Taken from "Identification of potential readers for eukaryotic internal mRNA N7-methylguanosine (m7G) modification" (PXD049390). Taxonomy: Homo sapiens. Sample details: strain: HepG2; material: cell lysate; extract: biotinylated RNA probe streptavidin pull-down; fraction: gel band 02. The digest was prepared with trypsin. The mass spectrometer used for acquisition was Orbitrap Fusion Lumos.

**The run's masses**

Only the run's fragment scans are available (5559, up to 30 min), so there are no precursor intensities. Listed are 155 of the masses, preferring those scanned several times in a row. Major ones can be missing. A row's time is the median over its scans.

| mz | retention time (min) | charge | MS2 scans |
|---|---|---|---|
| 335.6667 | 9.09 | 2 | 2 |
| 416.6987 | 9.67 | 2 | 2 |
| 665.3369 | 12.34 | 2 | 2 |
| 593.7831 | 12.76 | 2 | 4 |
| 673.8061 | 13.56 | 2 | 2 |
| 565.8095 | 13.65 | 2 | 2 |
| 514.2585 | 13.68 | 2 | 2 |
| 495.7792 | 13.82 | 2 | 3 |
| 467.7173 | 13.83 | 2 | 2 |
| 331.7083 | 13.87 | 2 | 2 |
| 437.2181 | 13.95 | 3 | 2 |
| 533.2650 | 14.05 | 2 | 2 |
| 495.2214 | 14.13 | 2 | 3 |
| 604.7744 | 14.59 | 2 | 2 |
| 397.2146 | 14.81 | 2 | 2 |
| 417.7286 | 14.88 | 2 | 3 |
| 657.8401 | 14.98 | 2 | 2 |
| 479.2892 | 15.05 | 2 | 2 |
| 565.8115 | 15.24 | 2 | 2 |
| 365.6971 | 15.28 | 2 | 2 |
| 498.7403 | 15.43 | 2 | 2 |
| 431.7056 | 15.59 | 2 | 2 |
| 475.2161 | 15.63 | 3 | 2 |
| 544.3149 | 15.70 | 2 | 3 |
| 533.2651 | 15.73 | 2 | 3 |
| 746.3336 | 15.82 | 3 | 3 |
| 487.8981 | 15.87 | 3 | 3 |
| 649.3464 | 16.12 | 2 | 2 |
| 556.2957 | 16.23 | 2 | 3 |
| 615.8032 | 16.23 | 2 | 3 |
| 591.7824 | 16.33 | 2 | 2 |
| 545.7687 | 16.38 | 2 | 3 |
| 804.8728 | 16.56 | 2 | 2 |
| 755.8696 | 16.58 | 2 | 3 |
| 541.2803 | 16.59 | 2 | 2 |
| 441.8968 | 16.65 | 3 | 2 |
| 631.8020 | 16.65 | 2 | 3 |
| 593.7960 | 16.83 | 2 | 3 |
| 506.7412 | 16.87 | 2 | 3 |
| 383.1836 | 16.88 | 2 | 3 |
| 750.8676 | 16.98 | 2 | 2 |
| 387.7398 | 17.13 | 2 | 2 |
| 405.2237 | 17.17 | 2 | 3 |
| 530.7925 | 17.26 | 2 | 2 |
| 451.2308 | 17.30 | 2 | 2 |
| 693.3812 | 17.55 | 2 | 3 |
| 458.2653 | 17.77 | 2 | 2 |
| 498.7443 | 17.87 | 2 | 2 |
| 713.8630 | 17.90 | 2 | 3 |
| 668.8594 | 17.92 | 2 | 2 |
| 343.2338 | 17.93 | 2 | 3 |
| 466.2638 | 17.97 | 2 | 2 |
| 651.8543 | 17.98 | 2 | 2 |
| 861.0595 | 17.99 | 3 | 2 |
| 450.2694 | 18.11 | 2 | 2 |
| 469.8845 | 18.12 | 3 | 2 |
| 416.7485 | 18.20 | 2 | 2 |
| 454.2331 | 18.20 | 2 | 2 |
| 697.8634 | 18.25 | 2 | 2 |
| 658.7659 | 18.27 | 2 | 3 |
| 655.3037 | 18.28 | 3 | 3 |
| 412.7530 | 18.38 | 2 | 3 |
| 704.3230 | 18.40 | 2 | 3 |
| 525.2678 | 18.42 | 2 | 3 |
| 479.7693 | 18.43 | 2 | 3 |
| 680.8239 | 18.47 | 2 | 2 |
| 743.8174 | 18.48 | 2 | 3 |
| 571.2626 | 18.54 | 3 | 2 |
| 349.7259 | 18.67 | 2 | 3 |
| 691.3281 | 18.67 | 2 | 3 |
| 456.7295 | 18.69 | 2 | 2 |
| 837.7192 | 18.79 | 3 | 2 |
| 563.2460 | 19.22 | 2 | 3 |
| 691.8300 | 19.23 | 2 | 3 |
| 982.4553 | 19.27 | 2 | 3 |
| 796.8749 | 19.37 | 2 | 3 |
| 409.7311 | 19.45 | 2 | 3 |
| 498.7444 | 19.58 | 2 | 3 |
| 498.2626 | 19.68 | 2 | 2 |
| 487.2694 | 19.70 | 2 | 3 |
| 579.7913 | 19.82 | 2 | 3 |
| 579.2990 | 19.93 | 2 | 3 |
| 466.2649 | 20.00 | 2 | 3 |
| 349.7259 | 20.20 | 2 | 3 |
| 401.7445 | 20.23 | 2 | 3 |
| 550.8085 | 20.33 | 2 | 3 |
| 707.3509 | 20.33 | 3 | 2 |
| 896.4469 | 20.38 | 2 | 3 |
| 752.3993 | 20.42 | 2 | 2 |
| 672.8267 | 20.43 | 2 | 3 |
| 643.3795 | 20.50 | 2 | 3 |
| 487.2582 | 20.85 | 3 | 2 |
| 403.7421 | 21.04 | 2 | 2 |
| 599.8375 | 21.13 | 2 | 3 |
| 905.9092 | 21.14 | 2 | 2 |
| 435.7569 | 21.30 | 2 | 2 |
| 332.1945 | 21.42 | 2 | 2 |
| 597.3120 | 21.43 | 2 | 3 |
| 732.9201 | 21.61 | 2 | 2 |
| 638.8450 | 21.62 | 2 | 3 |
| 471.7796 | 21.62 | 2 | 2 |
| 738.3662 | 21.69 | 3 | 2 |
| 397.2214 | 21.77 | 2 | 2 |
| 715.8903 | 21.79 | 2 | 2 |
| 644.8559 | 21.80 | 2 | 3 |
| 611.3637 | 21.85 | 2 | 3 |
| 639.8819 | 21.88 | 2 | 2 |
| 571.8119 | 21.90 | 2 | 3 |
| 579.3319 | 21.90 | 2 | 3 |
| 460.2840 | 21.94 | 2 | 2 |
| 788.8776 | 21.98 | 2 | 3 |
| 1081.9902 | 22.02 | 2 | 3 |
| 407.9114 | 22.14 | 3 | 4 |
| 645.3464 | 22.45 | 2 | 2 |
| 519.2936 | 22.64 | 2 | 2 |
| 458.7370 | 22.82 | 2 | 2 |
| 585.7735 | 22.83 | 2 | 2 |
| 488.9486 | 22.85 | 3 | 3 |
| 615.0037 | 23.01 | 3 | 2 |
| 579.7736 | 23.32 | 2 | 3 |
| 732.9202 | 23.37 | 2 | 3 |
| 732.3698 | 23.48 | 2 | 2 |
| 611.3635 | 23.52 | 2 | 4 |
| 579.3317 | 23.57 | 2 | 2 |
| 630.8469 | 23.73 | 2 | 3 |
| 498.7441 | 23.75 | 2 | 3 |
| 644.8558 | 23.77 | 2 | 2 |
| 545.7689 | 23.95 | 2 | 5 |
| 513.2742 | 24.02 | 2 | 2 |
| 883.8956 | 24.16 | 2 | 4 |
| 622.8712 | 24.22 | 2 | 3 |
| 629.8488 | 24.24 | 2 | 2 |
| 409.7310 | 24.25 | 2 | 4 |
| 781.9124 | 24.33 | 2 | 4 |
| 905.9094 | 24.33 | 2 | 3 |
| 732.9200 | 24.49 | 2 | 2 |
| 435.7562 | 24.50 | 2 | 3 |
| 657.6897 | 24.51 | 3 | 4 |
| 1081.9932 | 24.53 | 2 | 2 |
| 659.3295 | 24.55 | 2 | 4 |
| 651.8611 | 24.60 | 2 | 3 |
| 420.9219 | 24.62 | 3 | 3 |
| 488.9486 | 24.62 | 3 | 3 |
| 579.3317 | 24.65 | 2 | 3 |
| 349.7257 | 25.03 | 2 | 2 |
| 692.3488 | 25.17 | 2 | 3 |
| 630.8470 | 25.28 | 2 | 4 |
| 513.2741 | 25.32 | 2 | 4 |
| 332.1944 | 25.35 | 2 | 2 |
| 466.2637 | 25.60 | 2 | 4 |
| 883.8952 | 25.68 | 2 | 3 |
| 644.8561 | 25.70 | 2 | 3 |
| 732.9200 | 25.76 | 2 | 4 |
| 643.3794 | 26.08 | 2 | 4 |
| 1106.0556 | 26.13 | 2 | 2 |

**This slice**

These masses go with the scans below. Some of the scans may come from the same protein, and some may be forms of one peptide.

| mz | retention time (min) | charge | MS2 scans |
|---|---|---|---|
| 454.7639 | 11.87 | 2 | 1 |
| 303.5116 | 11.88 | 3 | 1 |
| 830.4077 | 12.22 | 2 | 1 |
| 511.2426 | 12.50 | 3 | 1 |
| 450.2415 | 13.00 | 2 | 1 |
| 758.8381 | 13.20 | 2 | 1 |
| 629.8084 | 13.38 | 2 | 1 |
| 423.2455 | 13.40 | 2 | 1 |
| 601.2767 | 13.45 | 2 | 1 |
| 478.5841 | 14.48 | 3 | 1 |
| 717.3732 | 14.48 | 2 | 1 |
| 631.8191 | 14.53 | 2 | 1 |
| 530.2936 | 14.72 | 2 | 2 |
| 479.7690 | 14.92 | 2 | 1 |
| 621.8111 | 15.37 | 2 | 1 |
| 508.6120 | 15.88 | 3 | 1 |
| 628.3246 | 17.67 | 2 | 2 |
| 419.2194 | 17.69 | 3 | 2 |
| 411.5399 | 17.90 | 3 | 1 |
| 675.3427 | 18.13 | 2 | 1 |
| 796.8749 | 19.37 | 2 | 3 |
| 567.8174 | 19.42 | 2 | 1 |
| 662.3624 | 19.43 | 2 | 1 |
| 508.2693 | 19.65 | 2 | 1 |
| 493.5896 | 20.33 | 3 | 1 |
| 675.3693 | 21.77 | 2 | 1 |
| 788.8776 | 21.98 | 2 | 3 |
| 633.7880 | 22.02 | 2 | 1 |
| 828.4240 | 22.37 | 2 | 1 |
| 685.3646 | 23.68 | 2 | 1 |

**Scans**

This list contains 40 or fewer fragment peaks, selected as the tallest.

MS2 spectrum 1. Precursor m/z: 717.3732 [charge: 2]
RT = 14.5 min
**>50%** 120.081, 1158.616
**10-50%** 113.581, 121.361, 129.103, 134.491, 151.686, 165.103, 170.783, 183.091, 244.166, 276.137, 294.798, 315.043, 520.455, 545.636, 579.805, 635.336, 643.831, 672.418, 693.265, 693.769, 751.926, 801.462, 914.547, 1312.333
Suggested sequence: FQDELESGKRPK, probability 99%
Source protein: U2 snRNP-associated SURP motif-containing protein (U2SURP, O15042)
Peak labels: 120.081 Imm-F, 129.103 y1-H2O, 244.166 y2, 276.137 b2, 579.805 y10++, 635.336 y11-NH3++, 643.831 y11++, 672.418 y6, 801.462 y7, 914.547 y8, 1158.616 y10

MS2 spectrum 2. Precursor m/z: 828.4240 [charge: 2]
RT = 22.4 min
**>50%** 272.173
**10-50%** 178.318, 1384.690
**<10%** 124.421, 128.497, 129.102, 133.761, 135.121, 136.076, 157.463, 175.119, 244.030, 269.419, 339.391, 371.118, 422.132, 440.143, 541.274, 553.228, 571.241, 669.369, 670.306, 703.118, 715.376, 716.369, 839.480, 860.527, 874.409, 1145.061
Suggested sequence: [Gln->pyro-Glu]-QGDSSLVFGIKPGDPR, probability 99%
Source protein: DNA-directed RNA polymerase I subunit RPA2 (POLR1B, Q9H9Y6)
Peak labels: 175.119 y1, 272.173 y2, 371.118 b4, 440.143 b5-H2O, 541.274 y5, 553.228 b6-H2O, 571.241 b6, 669.369 y6, 670.306 b7, 839.480 y8, 874.409 b9, 1384.690 b14

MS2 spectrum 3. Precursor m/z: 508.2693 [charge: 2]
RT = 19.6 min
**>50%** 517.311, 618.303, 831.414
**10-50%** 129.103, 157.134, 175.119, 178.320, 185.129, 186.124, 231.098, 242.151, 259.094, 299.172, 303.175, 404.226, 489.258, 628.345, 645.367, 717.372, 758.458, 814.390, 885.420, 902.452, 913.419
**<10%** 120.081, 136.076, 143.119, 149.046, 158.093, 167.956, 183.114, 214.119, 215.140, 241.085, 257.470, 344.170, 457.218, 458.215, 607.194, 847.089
Suggested sequence: LANVEQWR, probability 99%
Source protein: Protein HIRA (HIRA, P54198)
Peak labels: 157.134 a2, 158.093 y1-NH3, 175.119 y1, 185.129 b2, 186.124 internal-NV-CO, 214.119 internal-NV, 299.172 b3, 344.170 y2-NH3, 489.258 y3, 618.303 y4, 717.372 y5, 814.390 y6-NH3, 831.414 y6, 885.420 y7-NH3, 902.452 y7

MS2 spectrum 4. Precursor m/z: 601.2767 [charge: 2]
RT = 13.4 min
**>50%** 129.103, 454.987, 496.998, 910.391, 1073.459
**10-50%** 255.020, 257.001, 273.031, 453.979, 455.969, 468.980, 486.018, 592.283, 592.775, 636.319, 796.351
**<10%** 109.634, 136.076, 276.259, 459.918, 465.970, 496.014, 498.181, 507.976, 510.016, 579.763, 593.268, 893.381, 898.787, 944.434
Suggested sequence: KYNC[Carbamidomethyl]TLC[Carbamidomethyl]SR, probability 99%
Source protein: DNA-directed RNA polymerase I subunit RPA2 (POLR1B, Q9H9Y6)
Peak labels: 136.076 Imm-Y, 636.319 y5, 796.351 y6, 910.391 y7, 1073.459 y8

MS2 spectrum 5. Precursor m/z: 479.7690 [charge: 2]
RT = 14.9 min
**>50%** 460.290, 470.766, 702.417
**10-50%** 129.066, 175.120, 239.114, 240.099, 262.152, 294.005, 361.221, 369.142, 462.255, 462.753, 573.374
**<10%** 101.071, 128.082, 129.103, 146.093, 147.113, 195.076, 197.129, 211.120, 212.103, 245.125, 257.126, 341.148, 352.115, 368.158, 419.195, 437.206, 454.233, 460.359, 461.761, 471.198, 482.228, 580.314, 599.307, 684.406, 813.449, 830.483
Suggested sequence: QQEIVVSR, probability 99%
Source protein: Splicing factor 3B subunit 3 (SF3B3, Q15393)
Peak labels: 101.071 a1, 175.120 y1, 239.114 b2-H2O, 240.099 b2-NH3, 245.125 y2-NH3, 257.126 b2, 262.152 y2, 361.221 y3, 368.158 b3-H2O, 369.142 b3-NH3, 460.290 y4, 470.766 precursor-H2O++, 482.228 b4-NH3, 573.374 y5, 580.314 b5-H2O, 684.406 y6-H2O, 702.417 y6, 813.449 y7-NH3, 830.483 y7

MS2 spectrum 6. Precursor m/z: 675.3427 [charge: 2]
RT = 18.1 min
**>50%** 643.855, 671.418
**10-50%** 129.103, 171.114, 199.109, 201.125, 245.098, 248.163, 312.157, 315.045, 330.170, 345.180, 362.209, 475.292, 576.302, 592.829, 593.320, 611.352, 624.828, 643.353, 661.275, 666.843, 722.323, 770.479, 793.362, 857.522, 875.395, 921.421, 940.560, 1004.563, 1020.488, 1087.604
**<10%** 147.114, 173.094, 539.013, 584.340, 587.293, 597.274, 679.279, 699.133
Suggested sequence: TPM[Oxidation]M[Oxidation]SVPVLNTK, probability 99%
Source protein: DNA-directed RNA polymerase I subunit RPA1 (POLR1A, O95602)
Peak labels: 129.103 y1-H2O, 147.114 y1, 171.114 a2, 199.109 b2, 245.098 internal-PM[Oxidation], 248.163 y2, 345.180 y3-NH3, 362.209 y3, 475.292 y4, 576.302 y10++, 592.829 y11-CH4SO++, 624.828 y11++, 643.353 precursor-CH4SO++, 643.855 precursor-CH4SO++ M+1, 661.275 b6-H2O, 666.843 precursor-NH3++, 671.418 y6, 679.279 b6, 770.479 y7, 857.522 y8, 875.395 b8, 940.560 y9-CH4SO, 1004.563 y9

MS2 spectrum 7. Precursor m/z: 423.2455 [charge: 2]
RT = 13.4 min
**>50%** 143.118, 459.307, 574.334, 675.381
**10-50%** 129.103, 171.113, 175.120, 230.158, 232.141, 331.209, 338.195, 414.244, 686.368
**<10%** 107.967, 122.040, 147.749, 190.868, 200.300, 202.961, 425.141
Suggested sequence: GLTDKVGR, probability 99%
Source protein: DNA-directed RNA polymerase I subunit RPA1 (POLR1A, O95602)
Peak labels: 143.118 a2, 171.113 b2, 175.120 y1, 230.158 y4++, 232.141 y2, 331.209 y3, 338.195 y6++, 414.244 precursor-H2O++, 459.307 y4, 574.334 y5, 675.381 y6

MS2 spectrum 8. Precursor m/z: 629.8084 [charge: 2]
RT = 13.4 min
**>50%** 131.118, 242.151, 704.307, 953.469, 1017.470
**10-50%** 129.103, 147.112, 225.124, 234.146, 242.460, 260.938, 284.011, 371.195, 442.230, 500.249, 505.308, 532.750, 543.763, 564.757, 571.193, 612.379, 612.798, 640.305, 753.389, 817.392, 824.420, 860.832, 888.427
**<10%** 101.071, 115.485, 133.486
Suggested sequence: LQEALGM[Oxidation]HESK, probability 99%
Source protein: ATP-dependent RNA helicase DHX30 (DHX30, Q7L2E3)
Peak labels: 101.071 Imm-Q, 129.103 y1-H2O, 147.112 y1, 225.124 b2-NH3, 234.146 y2, 242.151 b2, 371.195 b3, 442.230 b4, 500.249 y4, 564.757 y10-NH3++, 640.305 y6-CH4SO, 704.307 y6, 753.389 y7-CH4SO, 817.392 y7, 888.427 y8, 953.469 y9-CH4SO, 1017.470 y9

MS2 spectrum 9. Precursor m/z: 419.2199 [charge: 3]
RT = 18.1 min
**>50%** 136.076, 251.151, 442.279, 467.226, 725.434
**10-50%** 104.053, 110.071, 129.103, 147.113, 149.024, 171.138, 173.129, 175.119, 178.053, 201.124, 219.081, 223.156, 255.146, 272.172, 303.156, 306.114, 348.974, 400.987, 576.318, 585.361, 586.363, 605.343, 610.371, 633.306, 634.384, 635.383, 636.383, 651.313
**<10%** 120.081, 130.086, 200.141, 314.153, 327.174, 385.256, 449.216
Suggested sequence: HLTDPSYGIPR, probability 99%
Source protein: DNA-directed RNA polymerase I subunit RPA2 (POLR1B, Q9H9Y6)
Peak labels: 110.071 Imm-H, 136.076 Imm-Y, 175.119 y1, 223.156 a2, 251.151 b2, 255.146 y2-NH3, 272.172 y2, 385.256 y3, 442.279 y4, 449.216 b4-H2O, 467.226 b4, 605.343 y5, 633.306 b6-H2O, 651.313 b6

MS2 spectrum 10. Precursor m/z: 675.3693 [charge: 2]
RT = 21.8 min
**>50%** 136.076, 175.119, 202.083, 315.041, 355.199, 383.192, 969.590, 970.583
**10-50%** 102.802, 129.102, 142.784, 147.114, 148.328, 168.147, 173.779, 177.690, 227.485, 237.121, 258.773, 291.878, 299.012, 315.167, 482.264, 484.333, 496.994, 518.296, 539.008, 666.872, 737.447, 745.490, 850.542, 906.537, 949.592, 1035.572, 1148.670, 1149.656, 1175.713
Suggested sequence: SNLELFKEELK, probability 65%
Source protein: U2 snRNP-associated SURP motif-containing protein (U2SURP, O15042), if the peptide is right
Peak labels: 129.102 y1-H2O, 147.114 y1, 202.083 b2, 315.167 b3, 518.296 y8++, 666.872 precursor-NH3++, 906.537 y7, 1035.572 y8, 1148.670 y9

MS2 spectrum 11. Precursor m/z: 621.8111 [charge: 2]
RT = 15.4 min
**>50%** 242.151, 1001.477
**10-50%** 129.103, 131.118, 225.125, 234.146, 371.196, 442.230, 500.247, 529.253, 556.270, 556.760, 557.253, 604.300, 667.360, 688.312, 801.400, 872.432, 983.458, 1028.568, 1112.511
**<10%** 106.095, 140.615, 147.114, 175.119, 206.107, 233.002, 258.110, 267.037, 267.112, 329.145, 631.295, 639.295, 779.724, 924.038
Against scan 8, the neutral mass is about 15.99 Da lighter. The peaks in common include scan 8's b2, b3, b4, y1, y2 and y4. Moved by the same mass: that scan's y6 to 688.312, y7 to 801.400, y8 to 872.432, y9 to 1001.477.
Suggested sequence: LQEALGMHESK, probability 99%
Source protein: ATP-dependent RNA helicase DHX30 (DHX30, Q7L2E3)
Peak labels: 129.103 y1-H2O, 147.114 y1, 225.125 b2-NH3, 234.146 y2, 242.151 b2, 258.110 internal-QE, 267.112 internal-HE, 329.145 internal-QEA, 371.196 b3, 442.230 b4, 500.247 y4, 556.270 y10-H2O++, 556.760 y10-NH3++, 631.295 y5, 688.312 y6, 801.400 y7, 872.432 y8, 983.458 y9-H2O, 1001.477 y9, 1112.511 y10-NH3

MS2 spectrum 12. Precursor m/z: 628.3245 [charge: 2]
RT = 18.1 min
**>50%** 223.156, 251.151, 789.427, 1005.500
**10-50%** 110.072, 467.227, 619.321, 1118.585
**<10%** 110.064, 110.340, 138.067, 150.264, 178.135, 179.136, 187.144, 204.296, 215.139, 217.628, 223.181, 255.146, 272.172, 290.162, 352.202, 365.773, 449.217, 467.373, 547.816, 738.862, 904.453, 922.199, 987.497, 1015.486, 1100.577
Same neutral mass as scan 9, at another charge and at about the same time. The peaks in common include scan 9's b2, b4 and y2.
Suggested sequence: HLTDPSYGIPR, probability 99%
Source protein: DNA-directed RNA polymerase I subunit RPA2 (POLR1B, Q9H9Y6)
Peak labels: 110.072 Imm-H, 187.144 internal-LT-CO, 215.139 internal-LT, 223.156 a2, 251.151 b2, 255.146 y2-NH3, 272.172 y2, 352.202 b3, 449.217 b4-H2O, 467.227 b4, 619.321 precursor-H2O++, 789.427 y7, 904.453 y8, 987.497 y9-H2O, 1005.500 y9, 1100.577 y10-H2O, 1118.585 y10

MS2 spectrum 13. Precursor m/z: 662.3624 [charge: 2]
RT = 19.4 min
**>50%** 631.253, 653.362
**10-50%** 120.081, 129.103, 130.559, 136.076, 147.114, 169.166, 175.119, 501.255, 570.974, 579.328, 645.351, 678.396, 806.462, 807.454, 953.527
Suggested sequence: QNKFQVYQLR, probability 99%
Source protein: DNA-directed RNA polymerase I subunit RPA1 (POLR1A, O95602)
Peak labels: 120.081 Imm-F, 136.076 Imm-Y, 175.119 y1, 501.255 b4-NH3, 579.328 y4, 653.362 precursor-H2O++, 678.396 y5, 806.462 y6, 953.527 y7

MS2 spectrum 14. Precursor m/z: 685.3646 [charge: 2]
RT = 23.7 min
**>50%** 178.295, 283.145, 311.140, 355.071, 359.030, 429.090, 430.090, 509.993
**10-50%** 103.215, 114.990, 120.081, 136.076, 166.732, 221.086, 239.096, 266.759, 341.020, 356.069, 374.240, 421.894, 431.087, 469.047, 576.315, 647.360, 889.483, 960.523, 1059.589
Suggested sequence: YFVAELAAMNIK, probability 99%
Source protein: DNA-directed RNA polymerase I subunit RPA2 (POLR1B, Q9H9Y6)
Peak labels: 120.081 Imm-F, 136.076 Imm-Y, 283.145 a2, 311.140 b2, 374.240 y3, 576.315 y5, 647.360 y6, 889.483 y8, 960.523 y9, 1059.589 y10

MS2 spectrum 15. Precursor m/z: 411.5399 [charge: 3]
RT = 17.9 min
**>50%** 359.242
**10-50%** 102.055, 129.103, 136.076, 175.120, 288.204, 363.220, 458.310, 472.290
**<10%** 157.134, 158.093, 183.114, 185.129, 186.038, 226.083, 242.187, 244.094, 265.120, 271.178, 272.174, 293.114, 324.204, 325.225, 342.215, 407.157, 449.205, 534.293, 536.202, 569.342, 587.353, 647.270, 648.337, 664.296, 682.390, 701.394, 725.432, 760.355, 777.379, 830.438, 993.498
Suggested sequence: KNVMEDPFPR, probability 75%
Source protein: Cilium assembly protein DZIP1 (DZIP1, Q86YF9), if the peptide is right
Peak labels: 102.055 Imm-E, 158.093 y1-NH3, 175.120 y1, 272.174 y2, 324.204 b3-H2O, 342.215 b3, 760.355 y6

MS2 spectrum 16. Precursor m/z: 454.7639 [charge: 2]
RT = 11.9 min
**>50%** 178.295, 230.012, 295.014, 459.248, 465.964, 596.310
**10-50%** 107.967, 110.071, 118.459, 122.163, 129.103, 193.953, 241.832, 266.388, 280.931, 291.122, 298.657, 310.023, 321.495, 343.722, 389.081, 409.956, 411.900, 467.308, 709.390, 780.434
Suggested sequence: KALHHFR, probability 98%
Source protein: DNA-directed RNA polymerase I subunit RPA1 (POLR1A, O95602)
Peak labels: 110.071 Imm-H, 298.657 y4++, 459.248 y3, 596.310 y4, 709.390 y5, 780.434 y6

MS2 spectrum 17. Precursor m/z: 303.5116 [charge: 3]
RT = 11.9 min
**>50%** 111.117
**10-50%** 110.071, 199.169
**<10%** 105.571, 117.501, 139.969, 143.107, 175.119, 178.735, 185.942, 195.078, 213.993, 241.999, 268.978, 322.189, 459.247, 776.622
Suggested sequence: KALHHFR, probability 95%
Source protein: DNA-directed RNA polymerase I subunit RPA1 (POLR1A, O95602)
Peak labels: 110.071 Imm-H, 175.119 y1, 322.189 y2, 459.247 y3

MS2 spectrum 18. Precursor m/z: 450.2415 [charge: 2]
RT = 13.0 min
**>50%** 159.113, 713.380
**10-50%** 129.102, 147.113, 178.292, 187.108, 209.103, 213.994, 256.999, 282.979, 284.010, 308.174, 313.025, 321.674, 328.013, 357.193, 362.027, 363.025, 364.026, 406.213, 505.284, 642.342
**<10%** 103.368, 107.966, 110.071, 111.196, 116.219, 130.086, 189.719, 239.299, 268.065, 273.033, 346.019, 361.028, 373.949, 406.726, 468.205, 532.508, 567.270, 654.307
Suggested sequence: SVAHVC[Carbamidomethyl]VK, probability 99%
Source protein: DNA-directed RNA polymerase I subunit RPA2 (POLR1B, Q9H9Y6)
Peak labels: 110.071 Imm-H, 129.102 y1-H2O, 130.086 y1-NH3, 147.113 y1, 159.113 a2, 187.108 b2, 209.103 internal-AH, 308.174 internal-VAH, 321.674 y5++, 357.193 y6++, 406.213 y3, 406.726 y7++, 468.205 internal-AHVC[Carbamidomethyl], 505.284 y4, 642.342 y5, 654.307 b6, 713.380 y6

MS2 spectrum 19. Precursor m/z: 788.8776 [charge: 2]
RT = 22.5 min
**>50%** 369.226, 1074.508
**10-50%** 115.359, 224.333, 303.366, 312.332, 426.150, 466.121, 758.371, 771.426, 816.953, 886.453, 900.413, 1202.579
Suggested sequence: SSSLQGMDMASLPPR, probability 90%
Source protein: pre-mRNA 3' end processing protein WDR33 (WDR33, Q9C0J8)
Peak labels: 369.226 y3, 771.426 y7, 886.453 y8, 1074.508 y10, 1202.579 y11

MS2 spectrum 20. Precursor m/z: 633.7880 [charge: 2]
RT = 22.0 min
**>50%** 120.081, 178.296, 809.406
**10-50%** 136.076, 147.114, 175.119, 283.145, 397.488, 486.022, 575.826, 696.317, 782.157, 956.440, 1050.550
Suggested sequence: FYM[Oxidation]LC[Carbamidomethyl]LM[Oxidation]TR, probability 99%
Source protein: DNA-directed RNA polymerase I subunit RPA2 (POLR1B, Q9H9Y6)
Peak labels: 120.081 Imm-F, 136.076 Imm-Y, 175.119 y1, 283.145 a2, 696.317 y5, 809.406 y6, 956.440 y7

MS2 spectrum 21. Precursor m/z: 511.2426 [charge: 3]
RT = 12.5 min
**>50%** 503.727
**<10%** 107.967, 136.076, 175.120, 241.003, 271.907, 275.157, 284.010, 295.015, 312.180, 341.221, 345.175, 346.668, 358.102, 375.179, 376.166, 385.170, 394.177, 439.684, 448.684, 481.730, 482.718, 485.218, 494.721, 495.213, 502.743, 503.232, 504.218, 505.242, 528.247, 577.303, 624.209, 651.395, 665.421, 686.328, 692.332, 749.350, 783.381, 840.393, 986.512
Suggested sequence: RPWHDGPGTSEHR, probability 90%
Source protein: pre-mRNA 3' end processing protein WDR33 (WDR33, Q9C0J8)
Peak labels: 175.120 y1, 312.180 y2, 346.668 b5++, 375.179 b6++, 502.743 b9++, 505.242 precursor-H2O+++, 577.303 b4, 686.328 y6, 692.332 b5, 749.350 b6, 783.381 y7, 840.393 y8

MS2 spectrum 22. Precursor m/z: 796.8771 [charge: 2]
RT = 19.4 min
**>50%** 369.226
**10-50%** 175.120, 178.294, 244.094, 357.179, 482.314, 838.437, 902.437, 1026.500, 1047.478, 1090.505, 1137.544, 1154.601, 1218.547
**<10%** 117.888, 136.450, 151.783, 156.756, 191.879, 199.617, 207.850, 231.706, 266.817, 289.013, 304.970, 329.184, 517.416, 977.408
Compared with scan 19, the neutral mass is about 16.00 Da heavier. Shared peaks include that scan's y3. Moved by the same mass: scan 19's y8 to 902.437, y10 to 1090.505.
Suggested sequence: SSSLQGMDM[Oxidation]ASLPPR, probability 85%
Source protein: pre-mRNA 3' end processing protein WDR33 (WDR33, Q9C0J8)
Peak labels: 175.120 y1, 244.094 b3-H2O, 329.184 internal-SLQ, 357.179 b4-H2O, 369.226 y3, 482.314 y4, 902.437 y8, 1026.500 y10-CH4SO, 1090.505 y10, 1218.547 y11

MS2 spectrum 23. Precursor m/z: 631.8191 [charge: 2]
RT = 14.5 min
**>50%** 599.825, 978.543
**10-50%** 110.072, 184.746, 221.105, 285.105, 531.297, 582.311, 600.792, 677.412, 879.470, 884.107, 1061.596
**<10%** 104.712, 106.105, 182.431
Suggested sequence: HM[Oxidation]VSDKFQVR, probability 90%
Source protein: DNA-directed RNA polymerase I subunit RPA2 (POLR1B, Q9H9Y6)
Peak labels: 110.072 Imm-H, 221.105 b2-CH4SO, 285.105 b2, 677.412 y5, 879.470 y7, 978.543 y8

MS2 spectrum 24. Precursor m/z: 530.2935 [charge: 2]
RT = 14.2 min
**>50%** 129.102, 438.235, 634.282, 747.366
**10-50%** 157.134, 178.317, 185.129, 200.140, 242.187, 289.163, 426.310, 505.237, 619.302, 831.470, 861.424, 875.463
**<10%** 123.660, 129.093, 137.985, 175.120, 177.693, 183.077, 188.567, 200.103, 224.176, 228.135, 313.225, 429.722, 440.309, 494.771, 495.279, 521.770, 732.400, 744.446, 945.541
Suggested sequence: ALKLESENR, probability 99%
Source protein: DNA-directed RNA polymerase I subunit RPA1 (POLR1A, O95602)
Peak labels: 157.134 a2, 175.120 y1, 185.129 b2, 242.187 internal-LK, 289.163 y2, 313.225 b3, 426.310 b4, 429.722 y7-NH3++, 438.235 y7++, 505.237 y4, 634.282 y5, 747.366 y6, 875.463 y7

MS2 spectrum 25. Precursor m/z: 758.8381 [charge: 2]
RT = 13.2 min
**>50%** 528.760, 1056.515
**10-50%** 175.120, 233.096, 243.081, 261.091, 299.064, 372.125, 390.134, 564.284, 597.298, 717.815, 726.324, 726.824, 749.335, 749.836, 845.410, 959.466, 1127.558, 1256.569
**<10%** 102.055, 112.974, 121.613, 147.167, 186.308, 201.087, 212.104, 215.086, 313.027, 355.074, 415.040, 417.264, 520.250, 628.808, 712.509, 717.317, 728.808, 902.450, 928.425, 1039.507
Suggested sequence: EMEAPGGPSEDRGGK, probability 99%
Source protein: pre-mRNA 3' end processing protein WDR33 (WDR33, Q9C0J8)
Peak labels: 102.055 a1, 201.087 internal-EA, 212.104 internal-PGG, 233.096 a2, 243.081 b2-H2O, 261.091 b2, 372.125 b3-H2O, 390.134 b3, 417.264 y4, 520.250 y11-NH3++, 528.760 y11++, 564.284 y12++, 628.808 y13++, 749.836 precursor-H2O++, 845.410 y8, 902.450 y9, 959.466 y10, 1039.507 y11-NH3, 1056.515 y11, 1127.558 y12, 1256.569 y13

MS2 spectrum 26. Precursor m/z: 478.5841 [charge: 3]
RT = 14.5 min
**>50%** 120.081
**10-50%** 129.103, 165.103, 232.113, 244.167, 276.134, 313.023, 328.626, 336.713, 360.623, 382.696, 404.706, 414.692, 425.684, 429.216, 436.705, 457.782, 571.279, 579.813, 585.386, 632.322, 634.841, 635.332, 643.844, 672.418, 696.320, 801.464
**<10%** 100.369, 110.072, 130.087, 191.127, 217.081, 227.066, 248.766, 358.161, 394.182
The same neutral mass as scan 1, in a different charge state and at about the same time. The peaks in common include that scan's b2, y2, y6, y7, y10++ and y11++.
Suggested sequence: FQDELESGKRPK, probability 99%
Source protein: U2 snRNP-associated SURP motif-containing protein (U2SURP, O15042)
Peak labels: 120.081 Imm-F, 129.103 y1-H2O, 130.087 y1-NH3, 217.081 internal-ES, 244.167 y2, 276.134 b2, 336.713 y6++, 358.161 internal-DEL, 457.782 y8++, 579.813 y10++, 585.386 y5, 634.841 y11-H2O++, 635.332 y11-NH3++, 643.844 y11++, 672.418 y6, 801.464 y7

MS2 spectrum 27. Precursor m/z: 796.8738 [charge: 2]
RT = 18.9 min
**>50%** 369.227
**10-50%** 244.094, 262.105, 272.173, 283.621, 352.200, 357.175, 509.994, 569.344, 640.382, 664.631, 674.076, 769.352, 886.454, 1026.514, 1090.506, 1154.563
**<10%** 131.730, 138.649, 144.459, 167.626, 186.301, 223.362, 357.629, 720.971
Against scan 19, this peptide measures about 15.99 Da heavier. Recurring here: that scan's y3 and y8. Shifted by that mass: scan 19's y10 to 1090.506.
Suggested sequence: SSSLQGM[Oxidation]DMASLPPR, probability 98%
Source protein: pre-mRNA 3' end processing protein WDR33 (WDR33, Q9C0J8)
Peak labels: 244.094 b3-H2O, 262.105 b3, 272.173 y2, 352.200 y3-NH3, 357.175 b4-H2O, 369.227 y3, 569.344 y5, 640.382 y6, 886.454 y8, 1026.514 y10-CH4SO, 1090.506 y10, 1154.563 y11-CH4SO

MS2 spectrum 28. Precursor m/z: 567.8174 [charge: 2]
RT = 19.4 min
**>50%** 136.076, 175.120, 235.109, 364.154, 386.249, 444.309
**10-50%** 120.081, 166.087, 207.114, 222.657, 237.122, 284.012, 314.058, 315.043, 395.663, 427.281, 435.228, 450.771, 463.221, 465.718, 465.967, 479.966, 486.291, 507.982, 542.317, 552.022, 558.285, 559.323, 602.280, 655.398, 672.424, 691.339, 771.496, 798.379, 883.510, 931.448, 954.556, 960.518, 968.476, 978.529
Suggested sequence: YAEVLDLRR, probability 99%
Source protein: DNA-directed RNA polymerase I subunit RPA1 (POLR1A, O95602)
Peak labels: 136.076 Imm-Y, 175.120 y1, 207.114 a2, 235.109 b2, 364.154 b3, 386.249 y6++, 427.281 y3-NH3, 435.228 a4, 444.309 y3, 450.771 y7++, 463.221 b4, 486.291 y8++, 542.317 y4-NH3, 558.285 b5-H2O, 559.323 y4, 655.398 y5-NH3, 672.424 y5, 691.339 b6, 771.496 y6, 883.510 y7-NH3, 954.556 y8-NH3, 960.518 b8

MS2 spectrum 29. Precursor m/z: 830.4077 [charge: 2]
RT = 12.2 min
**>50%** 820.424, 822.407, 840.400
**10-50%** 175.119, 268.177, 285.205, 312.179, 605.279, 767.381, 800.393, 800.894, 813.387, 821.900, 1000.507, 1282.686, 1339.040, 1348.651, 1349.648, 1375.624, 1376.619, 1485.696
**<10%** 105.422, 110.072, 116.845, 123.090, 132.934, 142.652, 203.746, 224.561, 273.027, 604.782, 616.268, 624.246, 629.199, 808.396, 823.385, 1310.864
Compared with scan 21, the neutral mass is about 128.09 Da heavier. The peaks in common include scan 21's y1, y2 and y8. Moved by the same mass: that scan's b5 to 820.424 (b6 here).
Suggested sequence: KRPWHDGPGTSEHR, probability 90%
Source protein: pre-mRNA 3' end processing protein WDR33 (WDR33, Q9C0J8)
Peak labels: 110.072 Imm-H, 175.119 y1, 268.177 b2-NH3, 285.205 b2, 312.179 y2, 820.424 b6, 821.900 precursor-NH3++, 822.407 precursor-NH3++ M+1, 840.400 y8, 1348.651 b12, 1349.648 b12 M+1, 1375.624 y12, 1376.619 y12 M+1, 1485.696 b13

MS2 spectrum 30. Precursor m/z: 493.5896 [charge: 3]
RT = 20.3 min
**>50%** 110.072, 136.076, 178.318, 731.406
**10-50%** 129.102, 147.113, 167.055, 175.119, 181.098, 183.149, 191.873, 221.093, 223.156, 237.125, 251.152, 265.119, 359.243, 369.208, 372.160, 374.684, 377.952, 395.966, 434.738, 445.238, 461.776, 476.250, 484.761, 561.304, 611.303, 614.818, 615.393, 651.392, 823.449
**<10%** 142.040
Suggested sequence: HLSLC[Carbamidomethyl]HGLSDLAR, probability 99%
Source protein: Cleavage and polyadenylation specificity factor subunit 2 (CPSF2, Q9P2I0)
Peak labels: 110.072 Imm-H, 175.119 y1, 223.156 a2, 251.152 b2, 359.243 y3, 374.684 b6++, 434.738 y8++, 561.304 y5, 611.303 b5, 614.818 y11++, 731.406 y7

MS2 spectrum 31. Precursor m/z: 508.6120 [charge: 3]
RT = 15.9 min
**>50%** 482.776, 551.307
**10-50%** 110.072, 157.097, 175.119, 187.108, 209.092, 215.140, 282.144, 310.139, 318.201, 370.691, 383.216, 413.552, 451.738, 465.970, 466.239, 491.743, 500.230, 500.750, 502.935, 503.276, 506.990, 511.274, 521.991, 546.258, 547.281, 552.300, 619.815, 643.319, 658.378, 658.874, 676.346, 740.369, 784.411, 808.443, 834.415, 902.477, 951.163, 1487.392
Suggested sequence: [Gln->pyro-Glu]-QPTLHRPSIQAHR, probability 99%
Source protein: DNA-directed RNA polymerase I subunit RPA1 (POLR1A, O95602)
Peak labels: 110.072 Imm-H, 175.119 y1, 209.092 b2, 282.144 a3, 310.139 b3, 383.216 y3, 482.776 y8++, 502.935 precursor-NH3+++, 511.274 y4, 551.307 y9++, 658.378 y11++, 658.874 y11++ M+1, 808.443 y7

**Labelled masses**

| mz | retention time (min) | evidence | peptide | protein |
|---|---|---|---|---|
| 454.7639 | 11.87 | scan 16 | KALHHFR | POLR1A |
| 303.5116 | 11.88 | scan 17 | KALHHFR | POLR1A |
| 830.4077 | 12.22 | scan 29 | KRPWHDGPGTSEHR | WDR33 |
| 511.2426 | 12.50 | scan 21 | RPWHDGPGTSEHR | WDR33 |
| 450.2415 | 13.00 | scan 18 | SVAHVC[Carbamidomethyl]VK | POLR1B |
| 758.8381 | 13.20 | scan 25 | EMEAPGGPSEDRGGK | WDR33 |
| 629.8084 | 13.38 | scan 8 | LQEALGM[Oxidation]HESK | DHX30 |
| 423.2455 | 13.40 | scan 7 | GLTDKVGR | POLR1A |
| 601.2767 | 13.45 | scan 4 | KYNC[Carbamidomethyl]TLC[Carbamidomethyl]SR | POLR1B |
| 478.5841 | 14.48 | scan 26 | FQDELESGKRPK | U2SURP |
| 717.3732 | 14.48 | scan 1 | FQDELESGKRPK | U2SURP |
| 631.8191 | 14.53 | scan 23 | HM[Oxidation]VSDKFQVR | POLR1B |
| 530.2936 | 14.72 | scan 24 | ALKLESENR | POLR1A |
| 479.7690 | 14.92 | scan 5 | QQEIVVSR | SF3B3 |
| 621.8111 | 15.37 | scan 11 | LQEALGMHESK | DHX30 |
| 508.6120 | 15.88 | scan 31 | [Gln->pyro-Glu]-QPTLHRPSIQAHR | POLR1A |
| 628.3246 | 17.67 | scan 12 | HLTDPSYGIPR | POLR1B |
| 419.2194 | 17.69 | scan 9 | HLTDPSYGIPR | POLR1B |
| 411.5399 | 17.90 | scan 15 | KNVMEDPFPR (uncertain) | DZIP1, if the peptide is right |
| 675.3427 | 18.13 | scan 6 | TPM[Oxidation]M[Oxidation]SVPVLNTK | POLR1A |
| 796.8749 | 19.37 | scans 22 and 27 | SSSLQGM[Oxidation]DMASLPPR | WDR33 |
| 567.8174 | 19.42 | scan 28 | YAEVLDLRR | POLR1A |
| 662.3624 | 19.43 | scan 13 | QNKFQVYQLR | POLR1A |
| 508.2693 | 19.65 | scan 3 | LANVEQWR | HIRA |
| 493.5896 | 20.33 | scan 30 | HLSLC[Carbamidomethyl]HGLSDLAR | CPSF2 |
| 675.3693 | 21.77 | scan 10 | SNLELFKEELK (uncertain) | U2SURP, if the peptide is right |
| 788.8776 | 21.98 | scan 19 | SSSLQGMDMASLPPR | WDR33 |
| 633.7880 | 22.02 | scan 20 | FYM[Oxidation]LC[Carbamidomethyl]LM[Oxidation]TR | POLR1B |
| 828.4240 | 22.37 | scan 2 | [Gln->pyro-Glu]-QGDSSLVFGIKPGDPR | POLR1B |
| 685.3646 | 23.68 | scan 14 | YFVAELAAMNIK | POLR1B |

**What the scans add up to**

- Scans 2, 4, 9, 12, 14, 18, 20 and 23: 7 peptides of DNA-directed RNA polymerase I subunit RPA2 (POLR1B, Q9H9Y6). These scans cover residues 18-28, 343-351, 787-802, 1004-1013, 1065-1072, 1095-1103 and 1118-1129 of its 1135 residues.
- Scans 6, 7, 13, 16, 17, 24, 28 and 31: 7 peptides of DNA-directed RNA polymerase I subunit RPA1 (POLR1A, O95602). These scans cover residues 553-565, 660-667, 1064-1070, 1102-1110, 1261-1272, 1309-1318 and 1591-1599 of its 1720 residues.
- Scans 19, 21, 22, 25, 27 and 29: 4 peptides of pre-mRNA 3' end processing protein WDR33 (WDR33, Q9C0J8). These scans cover residues 1217-1260 of its 1336 residues.